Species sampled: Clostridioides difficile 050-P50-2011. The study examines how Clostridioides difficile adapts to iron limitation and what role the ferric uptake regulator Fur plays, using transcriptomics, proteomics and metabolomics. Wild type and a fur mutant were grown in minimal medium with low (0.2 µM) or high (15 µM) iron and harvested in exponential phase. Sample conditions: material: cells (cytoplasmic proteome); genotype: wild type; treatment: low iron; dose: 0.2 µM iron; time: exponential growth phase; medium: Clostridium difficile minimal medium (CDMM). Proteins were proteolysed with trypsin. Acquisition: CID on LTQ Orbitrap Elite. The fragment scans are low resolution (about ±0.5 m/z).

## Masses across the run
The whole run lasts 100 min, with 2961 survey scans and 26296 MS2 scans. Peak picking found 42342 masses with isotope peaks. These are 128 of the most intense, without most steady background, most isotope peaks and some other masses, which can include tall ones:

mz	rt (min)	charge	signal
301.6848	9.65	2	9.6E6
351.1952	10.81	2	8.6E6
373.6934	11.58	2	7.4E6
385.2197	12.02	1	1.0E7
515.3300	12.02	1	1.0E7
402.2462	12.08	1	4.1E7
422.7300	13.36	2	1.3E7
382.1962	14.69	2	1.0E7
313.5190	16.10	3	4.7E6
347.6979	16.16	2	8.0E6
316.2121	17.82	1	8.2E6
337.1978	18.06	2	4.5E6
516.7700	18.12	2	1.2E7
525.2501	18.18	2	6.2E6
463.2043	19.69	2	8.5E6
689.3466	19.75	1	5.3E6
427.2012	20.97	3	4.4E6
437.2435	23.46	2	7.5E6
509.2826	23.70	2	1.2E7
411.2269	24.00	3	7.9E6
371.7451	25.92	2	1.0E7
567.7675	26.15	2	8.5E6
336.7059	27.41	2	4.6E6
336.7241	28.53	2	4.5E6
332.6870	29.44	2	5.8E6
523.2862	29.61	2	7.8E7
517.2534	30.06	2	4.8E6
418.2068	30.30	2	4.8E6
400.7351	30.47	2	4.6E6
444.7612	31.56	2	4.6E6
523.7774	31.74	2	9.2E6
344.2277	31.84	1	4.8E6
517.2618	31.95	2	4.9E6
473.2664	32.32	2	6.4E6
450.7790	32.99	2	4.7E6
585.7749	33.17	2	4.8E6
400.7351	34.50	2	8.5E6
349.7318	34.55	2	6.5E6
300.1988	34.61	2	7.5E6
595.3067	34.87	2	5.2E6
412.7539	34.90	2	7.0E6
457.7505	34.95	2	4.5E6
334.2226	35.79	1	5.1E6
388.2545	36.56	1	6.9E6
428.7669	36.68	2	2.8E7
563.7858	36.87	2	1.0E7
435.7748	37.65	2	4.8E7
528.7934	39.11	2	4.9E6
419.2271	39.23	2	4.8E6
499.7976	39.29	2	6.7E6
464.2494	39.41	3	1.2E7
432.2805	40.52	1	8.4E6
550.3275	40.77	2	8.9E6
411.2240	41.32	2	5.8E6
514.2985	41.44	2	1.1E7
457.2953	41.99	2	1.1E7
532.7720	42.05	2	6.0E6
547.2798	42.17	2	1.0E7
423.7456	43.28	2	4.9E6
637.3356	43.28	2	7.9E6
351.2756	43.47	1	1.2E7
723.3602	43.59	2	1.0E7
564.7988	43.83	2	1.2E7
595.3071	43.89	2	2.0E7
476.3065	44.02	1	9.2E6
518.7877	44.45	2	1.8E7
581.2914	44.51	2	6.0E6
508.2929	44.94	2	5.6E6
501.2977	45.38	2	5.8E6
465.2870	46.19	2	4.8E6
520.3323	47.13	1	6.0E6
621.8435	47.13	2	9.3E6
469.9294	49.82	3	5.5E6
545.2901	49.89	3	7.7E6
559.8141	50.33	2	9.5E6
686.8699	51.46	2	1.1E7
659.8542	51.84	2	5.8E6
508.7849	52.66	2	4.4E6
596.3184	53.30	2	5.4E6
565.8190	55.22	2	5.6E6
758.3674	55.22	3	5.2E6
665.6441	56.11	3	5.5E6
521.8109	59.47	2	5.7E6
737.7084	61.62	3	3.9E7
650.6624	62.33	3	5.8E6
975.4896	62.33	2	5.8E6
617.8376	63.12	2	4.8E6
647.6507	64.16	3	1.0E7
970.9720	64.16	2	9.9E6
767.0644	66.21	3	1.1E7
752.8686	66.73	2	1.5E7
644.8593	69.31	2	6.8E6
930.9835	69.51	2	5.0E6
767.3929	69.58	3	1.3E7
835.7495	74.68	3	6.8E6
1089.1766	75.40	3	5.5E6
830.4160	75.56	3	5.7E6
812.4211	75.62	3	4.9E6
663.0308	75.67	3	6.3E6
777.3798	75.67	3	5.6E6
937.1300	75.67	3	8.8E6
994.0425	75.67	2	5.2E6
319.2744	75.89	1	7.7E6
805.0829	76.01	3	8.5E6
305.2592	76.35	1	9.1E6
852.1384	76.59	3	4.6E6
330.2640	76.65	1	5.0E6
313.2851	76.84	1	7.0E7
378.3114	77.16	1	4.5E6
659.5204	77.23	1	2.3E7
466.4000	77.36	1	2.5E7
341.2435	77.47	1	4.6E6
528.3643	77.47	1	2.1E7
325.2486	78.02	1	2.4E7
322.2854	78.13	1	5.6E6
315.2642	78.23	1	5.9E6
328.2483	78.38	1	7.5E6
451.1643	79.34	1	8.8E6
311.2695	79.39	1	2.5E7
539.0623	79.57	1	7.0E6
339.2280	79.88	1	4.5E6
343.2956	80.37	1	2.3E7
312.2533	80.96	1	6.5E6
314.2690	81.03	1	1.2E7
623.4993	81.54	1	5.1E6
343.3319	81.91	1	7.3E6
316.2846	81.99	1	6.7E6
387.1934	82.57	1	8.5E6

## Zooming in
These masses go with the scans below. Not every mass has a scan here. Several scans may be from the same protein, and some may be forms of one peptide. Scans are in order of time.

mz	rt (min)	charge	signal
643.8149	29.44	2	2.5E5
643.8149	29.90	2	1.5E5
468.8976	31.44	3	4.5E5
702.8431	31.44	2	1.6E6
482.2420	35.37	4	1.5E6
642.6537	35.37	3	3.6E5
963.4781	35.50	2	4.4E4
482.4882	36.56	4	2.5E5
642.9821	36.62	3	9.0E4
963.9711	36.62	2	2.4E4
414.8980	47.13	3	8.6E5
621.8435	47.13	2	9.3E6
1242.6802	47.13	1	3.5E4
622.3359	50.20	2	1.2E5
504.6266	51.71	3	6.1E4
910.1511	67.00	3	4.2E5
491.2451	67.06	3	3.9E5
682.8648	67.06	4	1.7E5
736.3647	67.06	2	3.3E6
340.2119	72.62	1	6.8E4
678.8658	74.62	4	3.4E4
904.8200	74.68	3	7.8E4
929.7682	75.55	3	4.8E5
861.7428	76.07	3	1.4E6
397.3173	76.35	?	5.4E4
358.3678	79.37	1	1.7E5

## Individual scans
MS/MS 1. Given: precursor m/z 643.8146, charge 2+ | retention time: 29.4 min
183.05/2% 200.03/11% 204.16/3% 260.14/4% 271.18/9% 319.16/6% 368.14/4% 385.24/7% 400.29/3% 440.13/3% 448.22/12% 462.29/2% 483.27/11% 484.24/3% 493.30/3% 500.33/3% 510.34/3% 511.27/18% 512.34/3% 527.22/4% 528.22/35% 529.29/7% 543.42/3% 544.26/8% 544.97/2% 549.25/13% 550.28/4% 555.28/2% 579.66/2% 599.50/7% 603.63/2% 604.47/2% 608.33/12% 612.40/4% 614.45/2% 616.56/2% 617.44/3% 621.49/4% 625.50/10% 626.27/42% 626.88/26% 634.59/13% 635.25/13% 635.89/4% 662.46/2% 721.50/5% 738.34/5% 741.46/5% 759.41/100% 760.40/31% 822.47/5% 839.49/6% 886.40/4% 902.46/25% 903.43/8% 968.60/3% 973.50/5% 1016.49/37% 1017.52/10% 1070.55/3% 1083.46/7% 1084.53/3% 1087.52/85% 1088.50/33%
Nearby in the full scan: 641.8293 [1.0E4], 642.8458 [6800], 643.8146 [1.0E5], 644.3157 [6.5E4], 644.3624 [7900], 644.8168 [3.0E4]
Putative peptide: AQANE[Methyl]PLTEDGK
Probability correct: 90%
Other candidates: none in contention
Source protein: DNA-directed RNA polymerase subunit beta (rpoB, Q18CF1)
Fragment assignments: 759.41 y7, 1087.52 y10, 1016.49 y9, 528.22 b5, 1088.50 y10+i, 760.40 y7+i, 902.46 y8, 511.27 b5-NH3, 549.25 y5, 634.59 prec-H2O(2+), 608.33 y11(2+) or b6-NH3, 448.22 y4, 200.03 b2, 1017.52 y9+i, 625.50 b6, 271.18 b3, 544.26 y10(2+), 903.43 y8+i, 385.24 b4, 1083.46 b10, 529.29 b5+i, 839.49 b8, 319.16 y3, 822.47 b8-NH3, 738.34 b7, 741.46 y7-H2O, 368.14 b4-NH3, 550.28 y5+i, 510.34 b5-H2O, 968.60 b9, 1084.53 b10+i, 204.16 y2, 512.34 b5-NH3+i, 1070.55 y10-NH3, 662.46 y6, 183.05 b2-NH3

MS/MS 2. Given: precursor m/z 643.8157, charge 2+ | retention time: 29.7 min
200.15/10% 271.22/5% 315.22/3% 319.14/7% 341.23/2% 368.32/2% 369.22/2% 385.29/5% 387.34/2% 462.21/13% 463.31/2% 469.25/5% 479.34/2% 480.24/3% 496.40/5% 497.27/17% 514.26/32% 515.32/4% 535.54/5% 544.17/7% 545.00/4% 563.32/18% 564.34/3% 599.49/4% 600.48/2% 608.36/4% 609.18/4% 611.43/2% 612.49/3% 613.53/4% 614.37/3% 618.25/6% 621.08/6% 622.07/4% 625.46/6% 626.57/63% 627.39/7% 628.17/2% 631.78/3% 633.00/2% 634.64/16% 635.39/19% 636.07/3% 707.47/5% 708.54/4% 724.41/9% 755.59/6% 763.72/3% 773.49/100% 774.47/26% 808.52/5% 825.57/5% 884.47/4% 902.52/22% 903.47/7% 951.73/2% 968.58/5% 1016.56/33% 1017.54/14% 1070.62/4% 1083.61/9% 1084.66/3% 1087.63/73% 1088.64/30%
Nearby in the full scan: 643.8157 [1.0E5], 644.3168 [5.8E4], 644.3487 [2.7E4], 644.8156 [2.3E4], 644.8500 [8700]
Same precursor as scan 1 and at about the same time. A modification may sit on another residue here, which would move the fragments between the two sites. The peaks in common include that scan's b3, b4, b9, b10, y3, y8, y9 and y10.
Putative peptide: AQANEPLTE[Methyl]DGK
Probability correct: 90%
Other candidates: none in contention
Source protein: DNA-directed RNA polymerase subunit beta (rpoB, Q18CF1)
Fragment assignments: 773.49 y7, 1087.63 y10, 1016.56 y9, 514.26 b5, 1088.64 y10+i, 774.47 y7+i, 902.52 y8, 563.32 y5, 497.27 b5-NH3, 634.64 prec-H2O(2+), 1017.54 y9+i, 462.21 y4, 200.15 b2, 1083.61 b10, 724.41 b7, 903.47 y8+i, 319.14 y3, 808.52 b8-NH3, 385.29 b4, 271.22 b3, 825.57 b8, 968.58 b9, 496.40 b5-H2O, 707.47 b7-NH3, 608.36 y11(2+), 1070.62 y10-NH3, 884.47 y8-H2O, 515.32 b5+i, 1084.66 b10+i, 564.34 y5+i, 463.31 y4+i, 611.43 b6, 387.34 y7(2+), 368.32 b4-NH3

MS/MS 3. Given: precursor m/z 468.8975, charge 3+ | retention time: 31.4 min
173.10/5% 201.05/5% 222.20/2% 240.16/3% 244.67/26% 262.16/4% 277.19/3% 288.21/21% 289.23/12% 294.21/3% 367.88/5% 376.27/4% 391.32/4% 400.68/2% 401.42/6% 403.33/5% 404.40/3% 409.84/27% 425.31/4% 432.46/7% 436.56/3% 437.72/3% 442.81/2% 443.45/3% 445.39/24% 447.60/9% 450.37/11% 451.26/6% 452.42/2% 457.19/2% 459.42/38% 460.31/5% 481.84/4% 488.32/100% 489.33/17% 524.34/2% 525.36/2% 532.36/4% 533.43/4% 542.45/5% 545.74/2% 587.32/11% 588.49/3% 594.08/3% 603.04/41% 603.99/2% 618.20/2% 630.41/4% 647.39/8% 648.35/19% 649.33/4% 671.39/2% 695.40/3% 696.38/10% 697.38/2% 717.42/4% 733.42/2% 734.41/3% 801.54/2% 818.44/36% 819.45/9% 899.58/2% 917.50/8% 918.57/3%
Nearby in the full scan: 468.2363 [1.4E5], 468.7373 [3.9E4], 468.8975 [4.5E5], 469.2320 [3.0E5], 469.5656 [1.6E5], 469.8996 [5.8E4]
Putative peptide: TVNGAVEM[Oxidation]VPESR
Probability correct: 99%
Other candidates: none in contention
Source protein: DNA-directed RNA polymerase subunit beta (rpoB, Q18CF1)
Fragment assignments: 488.32 y4, 603.04 y11(2+), 459.42 b9(2+), 818.44 b8, 409.84 b8(2+), 244.67 y4(2+), 489.33 y4+i, 450.37 b9-H2O(2+), 587.32 y5, 819.45 b8+i, 917.50 b9, 542.45 b6, 367.88 y6(2+), 173.10 a2, 481.84 y8(2+), 391.32 y3, 717.42 y6-NH3, 262.16 y2, 425.31 b5-H2O, 734.41 y6, 588.49 y5+i, 918.57 b9+i, 294.21 y5(2+), 524.34 b6-H2O, 671.39 b7

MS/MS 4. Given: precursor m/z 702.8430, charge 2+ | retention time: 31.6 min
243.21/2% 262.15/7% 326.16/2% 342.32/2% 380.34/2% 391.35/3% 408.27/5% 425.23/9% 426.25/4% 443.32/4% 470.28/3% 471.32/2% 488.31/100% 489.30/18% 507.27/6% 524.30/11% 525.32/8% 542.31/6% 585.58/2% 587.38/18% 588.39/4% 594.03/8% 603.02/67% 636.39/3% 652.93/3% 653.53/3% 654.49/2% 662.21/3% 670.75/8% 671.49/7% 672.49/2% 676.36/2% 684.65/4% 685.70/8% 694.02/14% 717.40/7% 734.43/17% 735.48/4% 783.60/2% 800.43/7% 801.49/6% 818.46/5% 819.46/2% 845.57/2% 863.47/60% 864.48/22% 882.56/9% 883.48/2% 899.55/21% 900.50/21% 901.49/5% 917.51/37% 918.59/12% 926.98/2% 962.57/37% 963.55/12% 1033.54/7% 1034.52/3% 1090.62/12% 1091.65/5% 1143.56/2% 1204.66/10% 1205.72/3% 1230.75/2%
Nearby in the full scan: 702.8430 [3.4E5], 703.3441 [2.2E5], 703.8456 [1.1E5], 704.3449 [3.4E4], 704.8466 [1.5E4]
Same neutral mass as scan 3, in a different charge state and at about the same time. Recurring here: that scan's b8, b9, y2, y3, y4, y5, y6 and y11(2+).
Putative peptide: TVNGAVEM[Oxidation]VPESR
Probability correct: 99%
Other candidates: none in contention
Source protein: DNA-directed RNA polymerase subunit beta (rpoB, Q18CF1)
Fragment assignments: 488.31 y4, 603.02 y11(2+), 863.47 y7, 962.57 y8, 917.51 b9, 864.48 y7+i, 899.55 b9-H2O, 587.38 y5, 489.30 y4+i, 734.43 y6, 694.02 prec-H2O(2+), 918.59 b9+i, 963.55 y8+i, 1090.62 y10, 524.30 b6-H2O, 1204.66 y11, 425.23 b5-H2O, 671.49 b7, 262.15 y2, 1033.54 y9, 717.40 y6-NH3, 800.43 b8-H2O, 542.31 b6, 818.46 b8, 1091.65 y10+i, 588.39 y5+i, 735.48 y6+i, 443.32 b5, 470.28 y4-H2O, 1034.52 y9+i, 653.53 b7-H2O, 391.35 y3, 1205.72 y11+i, 819.46 b8+i, 1230.75 b12, 1143.56 b11, 672.49 b7+i

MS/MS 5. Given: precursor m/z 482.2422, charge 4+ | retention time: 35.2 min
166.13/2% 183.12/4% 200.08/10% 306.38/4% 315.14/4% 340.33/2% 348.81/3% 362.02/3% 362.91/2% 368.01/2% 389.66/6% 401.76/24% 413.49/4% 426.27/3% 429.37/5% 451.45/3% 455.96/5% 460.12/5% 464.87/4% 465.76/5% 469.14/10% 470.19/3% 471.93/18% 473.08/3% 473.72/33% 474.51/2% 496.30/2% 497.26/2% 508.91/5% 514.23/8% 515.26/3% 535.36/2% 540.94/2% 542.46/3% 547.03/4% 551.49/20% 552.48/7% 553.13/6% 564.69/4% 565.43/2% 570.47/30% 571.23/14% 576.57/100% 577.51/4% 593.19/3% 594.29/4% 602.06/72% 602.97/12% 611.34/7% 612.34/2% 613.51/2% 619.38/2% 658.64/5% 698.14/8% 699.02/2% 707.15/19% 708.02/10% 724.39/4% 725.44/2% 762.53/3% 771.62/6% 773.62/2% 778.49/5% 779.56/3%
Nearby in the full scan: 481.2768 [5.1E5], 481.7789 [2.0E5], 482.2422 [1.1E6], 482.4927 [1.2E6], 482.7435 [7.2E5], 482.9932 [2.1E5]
Compared with scan 2, the neutral mass is about 639.32 Da heavier. Recurring here: scan 2's b2, b5, b6 and b7. Moved by the same mass, divided by the ion's charge: scan 2's y7(2+) to 707.15 (y12(2+) here).
Putative peptide: AQANEPLTEDGKFVNHR
Probability correct: 99%
Other candidates: none in contention
Source protein: DNA-directed RNA polymerase subunit beta (rpoB, Q18CF1)
Fragment assignments: 576.57 y15(3+), 602.06 y10(2+), 570.47 y15-H2O(3+), 401.76 y10(3+), 551.49 y9(2+), 707.15 y12(2+), 471.93 y12(3+), 469.14 b9-H2O(2+) or b9-NH3(2+), 200.08 b2, 514.23 b5, 611.34 b6, 724.39 b7, 426.27 y3, 515.26 b5+i, 612.34 b6+i, 725.44 b7+i

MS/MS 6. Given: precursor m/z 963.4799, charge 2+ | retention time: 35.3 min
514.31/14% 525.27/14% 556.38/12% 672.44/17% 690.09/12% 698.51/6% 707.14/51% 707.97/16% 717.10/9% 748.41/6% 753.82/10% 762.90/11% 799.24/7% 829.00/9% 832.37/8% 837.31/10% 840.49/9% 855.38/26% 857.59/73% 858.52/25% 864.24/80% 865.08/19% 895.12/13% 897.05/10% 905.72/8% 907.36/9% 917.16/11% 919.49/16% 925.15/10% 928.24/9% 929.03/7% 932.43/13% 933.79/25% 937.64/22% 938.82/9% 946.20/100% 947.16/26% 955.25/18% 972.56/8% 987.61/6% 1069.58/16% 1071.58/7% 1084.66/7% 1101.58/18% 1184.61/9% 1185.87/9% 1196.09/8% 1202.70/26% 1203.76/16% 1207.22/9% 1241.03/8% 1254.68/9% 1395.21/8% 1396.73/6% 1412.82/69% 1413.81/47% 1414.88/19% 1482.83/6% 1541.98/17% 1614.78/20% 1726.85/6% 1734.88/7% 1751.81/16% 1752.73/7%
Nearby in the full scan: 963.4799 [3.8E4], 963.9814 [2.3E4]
Compared with scan 2, this peptide measures about 639.33 Da heavier. Shared peaks include that scan's b5. Moved by the same mass, divided by the ion's charge: scan 2's y4 to 1101.58 (y9 here), y5 to 1202.70 (y10 here), y7 to 1412.82 (y12 here), y7(2+) to 707.14 (y12(2+) here), y8 to 1541.98 (y13 here).
Putative peptide: AQANEPLTEDGKFVNHR
Probability correct: 99%
Other candidates: none in contention
Source protein: DNA-directed RNA polymerase subunit beta (rpoB, Q18CF1)
Fragment assignments: 864.24 y15(2+), 857.59 y7, 1412.82 y12, 707.14 y12(2+), 1413.81 y12+i, 1202.70 y10, 858.52 y7+i, 1614.78 b15, 1101.58 y9, 1541.98 y13, 672.44 y5, 1069.58 b10, 1203.76 y10+i, 1751.81 b16, 525.27 y4, 514.31 b5, 1254.68 b12, 1184.61 y10-H2O, 840.49 y7-NH3, 928.24 y16(2+), 972.56 y8, 1084.66 y9-NH3, 1752.73 b16+i, 1734.88 b16-NH3, 1482.83 b14-H2O, 1726.85 y15

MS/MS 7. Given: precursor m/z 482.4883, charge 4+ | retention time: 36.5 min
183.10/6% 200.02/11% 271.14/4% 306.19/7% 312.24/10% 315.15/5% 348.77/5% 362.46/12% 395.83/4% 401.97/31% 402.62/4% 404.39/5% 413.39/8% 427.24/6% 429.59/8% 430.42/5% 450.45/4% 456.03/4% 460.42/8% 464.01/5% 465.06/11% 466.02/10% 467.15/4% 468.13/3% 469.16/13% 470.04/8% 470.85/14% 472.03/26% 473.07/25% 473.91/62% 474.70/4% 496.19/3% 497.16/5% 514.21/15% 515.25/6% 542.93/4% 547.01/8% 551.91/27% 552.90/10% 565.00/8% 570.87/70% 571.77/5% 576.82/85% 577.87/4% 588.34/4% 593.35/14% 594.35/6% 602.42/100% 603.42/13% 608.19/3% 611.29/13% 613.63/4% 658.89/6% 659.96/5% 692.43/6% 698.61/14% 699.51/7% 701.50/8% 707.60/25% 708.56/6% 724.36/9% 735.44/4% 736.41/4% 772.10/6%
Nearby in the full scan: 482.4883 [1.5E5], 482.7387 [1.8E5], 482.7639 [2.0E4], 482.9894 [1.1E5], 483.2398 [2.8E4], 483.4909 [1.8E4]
Against scan 5, this peptide measures about 0.98 Da heavier. Shared peaks include scan 5's b6, b7, y9(2+), y10(2+), y10(3+), y12(2+), y12(3+) and y15(3+).
Putative peptide: AQANEPLTEDGKFVN[Deamidated]HR
Probability correct: 95%
Other candidates: none in contention
Source protein: DNA-directed RNA polymerase subunit beta (rpoB, Q18CF1)
Fragment assignments: 602.42 y10(2+), 576.82 y15(3+), 401.97 y10(3+), 551.91 y9(2+), 472.03 y12(3+), 707.60 y12(2+), 514.21 b5, 593.35 b6-H2O or y10-H2O(2+), 611.29 b6, 200.02 b2, 312.24 y2, 724.36 b7, 413.39 b8(2+), 515.25 b5+i, 658.89 y11(2+), 183.10 b2-NH3, 427.24 y3, 497.16 b5-NH3, 271.14 b3, 496.19 b5-H2O

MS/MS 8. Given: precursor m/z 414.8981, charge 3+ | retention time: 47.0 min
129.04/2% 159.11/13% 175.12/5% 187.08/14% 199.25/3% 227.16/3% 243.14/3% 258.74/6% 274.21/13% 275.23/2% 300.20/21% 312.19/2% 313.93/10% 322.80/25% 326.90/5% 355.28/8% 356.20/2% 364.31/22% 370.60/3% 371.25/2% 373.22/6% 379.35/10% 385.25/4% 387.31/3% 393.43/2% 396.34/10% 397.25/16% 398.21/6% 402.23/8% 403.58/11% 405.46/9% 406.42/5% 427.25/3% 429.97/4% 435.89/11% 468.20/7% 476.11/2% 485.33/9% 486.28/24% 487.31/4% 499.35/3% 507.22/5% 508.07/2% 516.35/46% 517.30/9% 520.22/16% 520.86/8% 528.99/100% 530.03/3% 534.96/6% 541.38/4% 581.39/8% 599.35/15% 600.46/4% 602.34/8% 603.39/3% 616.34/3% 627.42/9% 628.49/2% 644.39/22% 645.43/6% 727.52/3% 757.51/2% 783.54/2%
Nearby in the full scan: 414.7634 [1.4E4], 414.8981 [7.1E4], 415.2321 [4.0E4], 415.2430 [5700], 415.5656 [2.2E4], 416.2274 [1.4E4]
Putative peptide: SVGELLQNQVR
Probability correct: 99%
Other candidates: none in contention
Source protein: DNA-directed RNA polymerase subunit beta (rpoB, Q18CF1)
Fragment assignments: 528.99 y9(2+), 516.35 y4, 322.80 y5(2+), 486.28 b5, 644.39 y5, 364.31 b7(2+), 300.20 b6(2+), 599.35 b6, 187.08 b2, 159.11 a2, 274.21 y2, 435.89 y7(2+), 379.35 y6(2+), 517.30 y4+i, 485.33 b9(2+), 355.28 b7-H2O(2+) or b4-H2O, 581.39 b6-H2O, 402.23 y3, 373.22 b4, 645.43 y5+i, 175.12 y1, 487.31 b5+i, 600.46 b6+i, 385.25 y3-NH3, 727.52 b7, 757.51 y6

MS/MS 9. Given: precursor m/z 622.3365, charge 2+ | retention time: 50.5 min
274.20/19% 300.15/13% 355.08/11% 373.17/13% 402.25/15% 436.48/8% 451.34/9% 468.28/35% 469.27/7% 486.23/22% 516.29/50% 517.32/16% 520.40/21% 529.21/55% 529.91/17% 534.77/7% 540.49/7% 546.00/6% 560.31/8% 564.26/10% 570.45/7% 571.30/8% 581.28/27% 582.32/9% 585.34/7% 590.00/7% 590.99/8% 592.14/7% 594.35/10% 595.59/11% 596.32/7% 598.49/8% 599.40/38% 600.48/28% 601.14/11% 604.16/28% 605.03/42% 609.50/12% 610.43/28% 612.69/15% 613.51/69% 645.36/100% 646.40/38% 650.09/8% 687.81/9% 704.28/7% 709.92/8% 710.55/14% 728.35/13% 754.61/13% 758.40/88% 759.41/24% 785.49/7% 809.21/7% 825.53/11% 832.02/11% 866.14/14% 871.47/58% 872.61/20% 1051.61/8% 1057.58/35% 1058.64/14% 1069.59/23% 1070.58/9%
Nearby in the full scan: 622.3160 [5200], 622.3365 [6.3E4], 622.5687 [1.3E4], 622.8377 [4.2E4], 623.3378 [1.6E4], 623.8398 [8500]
Relative to scan 8, this peptide measures about 0.99 Da heavier. The peaks in common include that scan's b4, b5, b6, y2, y3, y4 and y9(2+).
Putative peptide: SVGELLQ[Deamidated]NQVR
Probability correct: 90%
Other candidates: SVGELLQN[Deamidated]QVR [10%]
The peaks do not settle the modification site.
Source protein: DNA-directed RNA polymerase subunit beta (rpoB, Q18CF1)
Fragment assignments, taking the likeliest candidate: 645.36 y5, 758.40 y6, 613.51 prec-H2O(2+), 871.47 y7, 529.21 y9(2+), 516.29 y4, 646.40 y5+i, 599.40 b6, 1057.58 y9, 468.28 b5-H2O, 581.28 b6-H2O, 759.41 y6+i, 1069.59 b10, 486.23 b5, 872.61 y7+i, 274.20 y2, 517.32 y4+i, 402.25 y3, 1058.64 y9+i, 373.17 b4, 728.35 b7, 355.08 b4-H2O, 582.32 b6-H2O+i, 1070.58 b10+i, 436.48 y7(2+), 1051.61 b10-H2O

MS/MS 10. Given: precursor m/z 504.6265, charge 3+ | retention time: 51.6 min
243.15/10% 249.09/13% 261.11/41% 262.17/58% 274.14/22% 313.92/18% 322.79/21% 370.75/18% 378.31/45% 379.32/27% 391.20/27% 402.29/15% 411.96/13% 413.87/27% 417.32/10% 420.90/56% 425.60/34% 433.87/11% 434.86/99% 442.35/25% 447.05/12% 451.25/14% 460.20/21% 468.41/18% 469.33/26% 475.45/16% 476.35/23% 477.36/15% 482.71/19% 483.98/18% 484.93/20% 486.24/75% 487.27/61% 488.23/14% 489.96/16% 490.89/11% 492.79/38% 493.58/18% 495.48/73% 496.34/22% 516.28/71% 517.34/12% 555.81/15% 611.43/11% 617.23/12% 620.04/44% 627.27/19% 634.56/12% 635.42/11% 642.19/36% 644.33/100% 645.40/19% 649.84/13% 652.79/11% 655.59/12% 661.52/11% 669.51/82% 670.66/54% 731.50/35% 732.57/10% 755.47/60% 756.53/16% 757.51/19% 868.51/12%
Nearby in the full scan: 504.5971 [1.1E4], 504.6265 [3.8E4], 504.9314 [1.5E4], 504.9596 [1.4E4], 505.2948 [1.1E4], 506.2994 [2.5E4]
Compared with scan 8, the neutral mass is about 269.19 Da heavier. The peaks in common include that scan's y2, y3, y4, y5 and y6. Moved by the same mass, divided by the ion's charge: scan 8's b4 to 642.19 (b6 here), b5 to 755.47 (b7 here), b6 to 868.51 (b8 here), b6(2+) to 434.86 (b8(2+) here), b9(2+) to 620.04 (b11(2+) here).
Putative peptide: IRSVGELLQNQVR
Probability correct: 99%
Other candidates: none in contention
Source protein: DNA-directed RNA polymerase subunit beta (rpoB, Q18CF1)
Fragment assignments: 644.33 y5, 434.86 b8(2+), 669.51 b12(2+), 516.28 y4, 755.47 b7, 378.31 b7(2+), 620.04 b11(2+), 642.19 b6, 274.14 y2, 627.27 y5-NH3, 645.40 y5+i, 757.51 y6, 756.53 b7+i, 402.29 y3, 555.81 b10(2+), 517.34 y4+i, 868.51 b8

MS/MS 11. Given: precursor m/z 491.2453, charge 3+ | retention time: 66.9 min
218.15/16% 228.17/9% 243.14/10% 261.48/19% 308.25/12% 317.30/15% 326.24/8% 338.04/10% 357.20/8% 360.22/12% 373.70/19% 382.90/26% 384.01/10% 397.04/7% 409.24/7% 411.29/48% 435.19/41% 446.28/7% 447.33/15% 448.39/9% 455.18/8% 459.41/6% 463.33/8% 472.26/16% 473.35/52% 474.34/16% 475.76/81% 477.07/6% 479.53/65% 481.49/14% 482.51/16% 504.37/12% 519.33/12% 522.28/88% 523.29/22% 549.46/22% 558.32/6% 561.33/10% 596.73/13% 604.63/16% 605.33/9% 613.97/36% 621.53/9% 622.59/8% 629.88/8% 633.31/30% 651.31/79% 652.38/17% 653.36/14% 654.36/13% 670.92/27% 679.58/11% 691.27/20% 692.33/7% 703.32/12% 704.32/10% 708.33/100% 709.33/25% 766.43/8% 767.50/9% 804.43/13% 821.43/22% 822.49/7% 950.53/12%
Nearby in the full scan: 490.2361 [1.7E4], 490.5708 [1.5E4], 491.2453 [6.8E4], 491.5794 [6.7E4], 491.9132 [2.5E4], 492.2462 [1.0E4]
Putative peptide: INEFGFIESPYR
Probability correct: 99%
Other candidates: none in contention
Source protein: DNA-directed RNA polymerase subunit beta (rpoB, Q18CF1)
Fragment assignments: 708.33 b6, 522.28 y4, 475.76 b8(2+), 651.31 y5, 411.29 b7(2+), 435.19 y3, 613.97 y10-H2O(2+), 633.31 y5-H2O, 382.90 y6(2+), 709.33 b6+i, 523.29 y4+i, 821.43 b7, 652.38 y5+i, 218.15 y3(2+), 950.53 b8, 519.33 b9(2+), 561.33 b5, 338.04 y2, 228.17 b2, 357.20 b3, 326.24 y5(2+), 822.49 b7+i, 558.32 y9(2+)

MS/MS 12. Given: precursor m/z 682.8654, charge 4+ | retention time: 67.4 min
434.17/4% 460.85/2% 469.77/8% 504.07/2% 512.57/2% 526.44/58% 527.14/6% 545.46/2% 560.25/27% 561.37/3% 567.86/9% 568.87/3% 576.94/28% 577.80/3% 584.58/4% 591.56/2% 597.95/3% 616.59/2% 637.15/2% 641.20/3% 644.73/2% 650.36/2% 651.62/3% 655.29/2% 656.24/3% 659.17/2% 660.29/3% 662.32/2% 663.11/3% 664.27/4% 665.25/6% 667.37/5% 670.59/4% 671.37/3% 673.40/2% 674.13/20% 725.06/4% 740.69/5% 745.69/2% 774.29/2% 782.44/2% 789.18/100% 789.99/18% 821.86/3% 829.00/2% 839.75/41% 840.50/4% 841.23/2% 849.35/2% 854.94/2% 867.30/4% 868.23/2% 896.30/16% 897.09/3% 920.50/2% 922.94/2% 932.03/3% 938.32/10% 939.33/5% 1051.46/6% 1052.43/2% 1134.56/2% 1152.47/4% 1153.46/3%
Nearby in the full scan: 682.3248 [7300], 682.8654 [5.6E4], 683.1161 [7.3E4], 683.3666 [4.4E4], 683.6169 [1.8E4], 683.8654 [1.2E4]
Putative peptide: M[Oxidation]TVQDM[Oxidation]EAITPQALVNIRPVSAAIK
Probability correct: 90%
Other candidates: none in contention
Source protein: DNA-directed RNA polymerase subunit beta (rpoB, Q18CF1)
Fragment assignments: 789.18 y15(2+), 526.44 y15(3+) or b9(2+), 839.75 y16(2+), 576.94 b10(2+), 560.25 y16(3+), 896.30 y17(2+), 938.32 b8, 469.77 b8(2+), 1051.46 b9, 939.33 b8+i, 740.69 y14(2+), 867.30 b7, 1152.47 b10, 1153.46 b10+i, 1052.43 b9+i, 849.35 b7-H2O, 868.23 b7+i

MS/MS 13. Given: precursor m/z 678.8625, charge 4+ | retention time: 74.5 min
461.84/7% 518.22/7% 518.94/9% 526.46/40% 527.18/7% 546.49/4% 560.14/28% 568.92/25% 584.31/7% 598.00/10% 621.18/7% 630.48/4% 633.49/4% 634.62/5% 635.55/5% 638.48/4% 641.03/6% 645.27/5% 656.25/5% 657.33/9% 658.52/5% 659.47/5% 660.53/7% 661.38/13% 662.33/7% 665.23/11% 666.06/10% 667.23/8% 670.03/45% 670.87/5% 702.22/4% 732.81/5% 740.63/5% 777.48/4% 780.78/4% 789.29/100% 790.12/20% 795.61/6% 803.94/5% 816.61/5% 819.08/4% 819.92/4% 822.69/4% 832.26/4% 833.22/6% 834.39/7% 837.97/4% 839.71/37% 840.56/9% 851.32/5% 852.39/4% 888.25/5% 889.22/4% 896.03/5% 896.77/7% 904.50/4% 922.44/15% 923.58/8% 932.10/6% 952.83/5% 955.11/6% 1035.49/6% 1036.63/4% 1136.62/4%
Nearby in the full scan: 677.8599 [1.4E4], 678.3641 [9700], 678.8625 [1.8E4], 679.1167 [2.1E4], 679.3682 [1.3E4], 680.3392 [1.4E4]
Against scan 12, this peptide measures about 16.01 Da lighter. Shared peaks include scan 12's y16(2+) and y16(3+). Shifted by that mass, divided by the ion's charge: that scan's b7 to 851.32, b8 to 922.44, b9 to 1035.49, b10 to 1136.62, b10(2+) to 568.92.
Putative peptide: M[Oxidation]TVQDMEAITPQALVNIRPVSAAIK
Probability correct: 50%
Other candidates: MTVQDM[Oxidation]EAITPQALVNIRPVSAAIK [35%]
The peaks do not settle the modification site.
Source protein: DNA-directed RNA polymerase subunit beta (rpoB, Q18CF1)
Fragment assignments, taking the likeliest candidate: 789.29 y15(2+) or y22(3+), 526.46 y15(3+), 839.71 y16(2+), 560.14 y16(3+), 568.92 b10(2+), 922.44 b8, 598.00 y17(3+), 923.58 b8+i, 1035.49 b9, 851.32 b7, 1136.62 b10, 1036.63 b9+i

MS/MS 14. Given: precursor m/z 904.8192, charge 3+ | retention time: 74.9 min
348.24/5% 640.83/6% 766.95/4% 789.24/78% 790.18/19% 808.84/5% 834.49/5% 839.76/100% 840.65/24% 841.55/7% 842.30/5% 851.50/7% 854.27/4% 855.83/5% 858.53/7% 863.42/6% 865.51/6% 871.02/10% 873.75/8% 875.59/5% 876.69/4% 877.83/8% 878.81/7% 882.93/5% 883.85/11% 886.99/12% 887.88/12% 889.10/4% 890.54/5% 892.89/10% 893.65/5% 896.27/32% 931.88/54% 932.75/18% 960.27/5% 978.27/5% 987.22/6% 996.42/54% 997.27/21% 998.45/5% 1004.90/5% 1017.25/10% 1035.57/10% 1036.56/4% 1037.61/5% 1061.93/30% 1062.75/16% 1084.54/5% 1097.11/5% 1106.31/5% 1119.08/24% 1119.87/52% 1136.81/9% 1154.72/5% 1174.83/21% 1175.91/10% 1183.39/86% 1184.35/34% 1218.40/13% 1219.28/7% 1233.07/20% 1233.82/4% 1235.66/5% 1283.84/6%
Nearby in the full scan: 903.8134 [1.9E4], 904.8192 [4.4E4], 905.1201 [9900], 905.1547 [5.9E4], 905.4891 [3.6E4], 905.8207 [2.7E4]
Relative to scan 12, the neutral mass is about 16.00 Da lighter. The peaks in common include that scan's y16(2+) and y17(2+). Shifted by that mass: scan 12's b7 to 851.50, b9 to 1035.57.
Putative peptide: M[Oxidation]TVQDMEAITPQALVNIRPVSAAIK
Probability correct: 99%
Other candidates: none in contention
Source protein: DNA-directed RNA polymerase subunit beta (rpoB, Q18CF1)
Fragment assignments: 839.76 y16(2+), 1183.39 y22(2+), 789.24 y15(2+) or y22(3+), 996.42 y19(2+), 931.88 y18(2+), 896.27 y17(2+), 1061.93 y20(2+), 1119.08 y21(2+), 1233.07 y23(2+), 1218.40 b23-H2O(2+), 886.99 y17-H2O(2+), 1035.57 b9, 871.02 b16-H2O(2+), 851.50 b7, 640.83 y12(2+), 348.24 b3, 1036.56 b9+i

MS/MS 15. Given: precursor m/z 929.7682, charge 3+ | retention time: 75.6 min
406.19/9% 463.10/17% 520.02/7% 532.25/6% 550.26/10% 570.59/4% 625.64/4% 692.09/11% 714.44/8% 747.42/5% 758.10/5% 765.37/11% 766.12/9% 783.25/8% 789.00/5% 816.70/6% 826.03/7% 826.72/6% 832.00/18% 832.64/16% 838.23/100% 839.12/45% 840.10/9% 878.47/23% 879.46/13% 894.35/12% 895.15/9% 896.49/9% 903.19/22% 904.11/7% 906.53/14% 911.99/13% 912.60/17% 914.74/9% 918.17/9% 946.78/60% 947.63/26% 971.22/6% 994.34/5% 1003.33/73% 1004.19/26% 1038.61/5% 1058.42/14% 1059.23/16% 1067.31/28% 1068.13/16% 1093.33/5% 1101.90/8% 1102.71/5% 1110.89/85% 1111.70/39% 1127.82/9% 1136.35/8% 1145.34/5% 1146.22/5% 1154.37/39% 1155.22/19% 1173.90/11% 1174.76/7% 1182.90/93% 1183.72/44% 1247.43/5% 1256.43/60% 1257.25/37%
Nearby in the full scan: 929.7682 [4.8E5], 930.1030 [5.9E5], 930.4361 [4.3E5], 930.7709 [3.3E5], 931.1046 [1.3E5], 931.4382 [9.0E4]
Putative peptide: EFFGSSQLSQFM[Oxidation]DQTNPLSELTHK
Probability correct: 99%
Other candidates: none in contention
Source protein: DNA-directed RNA polymerase subunit beta (rpoB, Q18CF1)
Fragment assignments: 1182.90 y21(2+), 1110.89 y19(2+), 1003.33 y17(2+), 1256.43 y22(2+), 946.78 y16(2+), 1154.37 y20(2+), 1067.31 y18(2+), 878.47 b8-H2O, 903.19 y15(2+), 463.10 y8(2+) or b4-H2O, 906.53 y8-H2O, 879.46 b8-H2O+i, 692.09 y12(2+), 765.37 y13(2+) or b7-H2O, 550.26 b5-H2O, 406.19 b3-H2O, 896.49 b8, 714.44 y6, 783.25 b7, 520.02 y9(2+), 1038.61 y9, 789.00 y21(3+), 570.59 y10(2+)

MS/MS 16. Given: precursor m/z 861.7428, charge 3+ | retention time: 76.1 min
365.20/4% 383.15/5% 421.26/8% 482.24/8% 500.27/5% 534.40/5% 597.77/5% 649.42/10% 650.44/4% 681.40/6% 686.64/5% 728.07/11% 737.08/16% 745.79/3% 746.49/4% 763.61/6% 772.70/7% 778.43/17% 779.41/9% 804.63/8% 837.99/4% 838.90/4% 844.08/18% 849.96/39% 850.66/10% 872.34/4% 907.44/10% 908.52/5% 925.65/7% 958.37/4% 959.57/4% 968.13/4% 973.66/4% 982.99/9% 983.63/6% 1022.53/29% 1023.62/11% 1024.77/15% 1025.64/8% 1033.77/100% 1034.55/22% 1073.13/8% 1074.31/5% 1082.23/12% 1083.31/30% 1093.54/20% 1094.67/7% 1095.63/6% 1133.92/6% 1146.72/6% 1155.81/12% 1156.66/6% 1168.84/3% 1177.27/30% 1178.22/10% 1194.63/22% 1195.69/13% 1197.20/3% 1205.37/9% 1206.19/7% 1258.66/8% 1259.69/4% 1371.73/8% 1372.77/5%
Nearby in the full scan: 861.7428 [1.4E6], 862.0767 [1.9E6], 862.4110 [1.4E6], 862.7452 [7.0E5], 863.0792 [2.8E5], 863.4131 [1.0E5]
Putative peptide: ETSTVTDEIHYLTADEEDLFVR
Probability correct: 99%
Other candidates: none in contention
Source protein: DNA-directed RNA polymerase subunit beta (rpoB, Q18CF1)
Fragment assignments: 1033.77 y17(2+), 1083.31 y18(2+), 1177.27 y20(2+), 1022.53 y8, 1194.63 y10, 1093.54 y9, 778.43 y6, 737.08 b13-H2O(2+), 1195.69 y10+i, 1082.23 b19(2+), 1155.81 b20(2+), 1023.62 y8+i, 649.42 y5, 907.44 y7, 982.99 y16(2+), 779.41 y6+i, 1205.37 b21(2+), 804.63 y13(2+), 421.26 y3, 1371.73 b12-H2O, 1258.66 b11-H2O, 925.65 y15(2+), 1094.67 y9+i, 534.40 y4, 500.27 b5-H2O, 597.77 y10(2+), 1372.77 b12-H2O+i, 908.52 y7+i, 968.13 b17(2+), 1259.69 b11-H2O+i, 958.37 b9-H2O, 650.44 y5+i, 745.79 b13(2+)

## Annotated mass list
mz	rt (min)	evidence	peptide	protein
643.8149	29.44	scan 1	AQANE[Methyl]PLTEDGK	rpoB
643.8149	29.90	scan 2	AQANEPLTE[Methyl]DGK	rpoB
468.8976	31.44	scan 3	TVNGAVEM[Oxidation]VPESR	rpoB
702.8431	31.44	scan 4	TVNGAVEM[Oxidation]VPESR	rpoB
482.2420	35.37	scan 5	AQANEPLTEDGKFVNHR	rpoB
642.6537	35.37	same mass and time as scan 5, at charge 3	AQANEPLTEDGKFVNHR	rpoB
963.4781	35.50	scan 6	AQANEPLTEDGKFVNHR	rpoB
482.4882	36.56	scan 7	AQANEPLTEDGKFVN[Deamidated]HR	rpoB
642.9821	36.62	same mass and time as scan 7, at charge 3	AQANEPLTEDGKFVN[Deamidated]HR	rpoB
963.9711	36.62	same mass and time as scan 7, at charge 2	AQANEPLTEDGKFVN[Deamidated]HR	rpoB
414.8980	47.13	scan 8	SVGELLQNQVR	rpoB
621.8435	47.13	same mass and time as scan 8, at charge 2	SVGELLQNQVR	rpoB
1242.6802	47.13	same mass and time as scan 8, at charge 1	SVGELLQNQVR	rpoB
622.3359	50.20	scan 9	SVGELLQ[Deamidated]NQVR (site uncertain)	rpoB
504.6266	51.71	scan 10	IRSVGELLQNQVR	rpoB
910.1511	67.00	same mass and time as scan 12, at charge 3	M[Oxidation]TVQDM[Oxidation]EAITPQALVNIRPVSAAIK	rpoB
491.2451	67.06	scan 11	INEFGFIESPYR	rpoB
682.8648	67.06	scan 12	M[Oxidation]TVQDM[Oxidation]EAITPQALVNIRPVSAAIK	rpoB
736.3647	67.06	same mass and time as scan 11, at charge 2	INEFGFIESPYR	rpoB
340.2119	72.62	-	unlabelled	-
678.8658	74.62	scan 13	M[Oxidation]TVQDMEAITPQALVNIRPVSAAIK (site uncertain)	rpoB
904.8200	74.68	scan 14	M[Oxidation]TVQDMEAITPQALVNIRPVSAAIK	rpoB
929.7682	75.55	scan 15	EFFGSSQLSQFM[Oxidation]DQTNPLSELTHK	rpoB
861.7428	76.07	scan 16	ETSTVTDEIHYLTADEEDLFVR	rpoB
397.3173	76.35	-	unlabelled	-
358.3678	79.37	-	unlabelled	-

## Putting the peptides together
- Scans 1, 2, 3, 4, 5, 6, 7, 8, 9, 10, 11, 12, 13, 14, 15 and 16: 9 peptides of DNA-directed RNA polymerase subunit beta (rpoB, Q18CF1). These scans cover residues 429-441, 455-503, 557-568, 573-611 and 616-628 of its 1238 residues.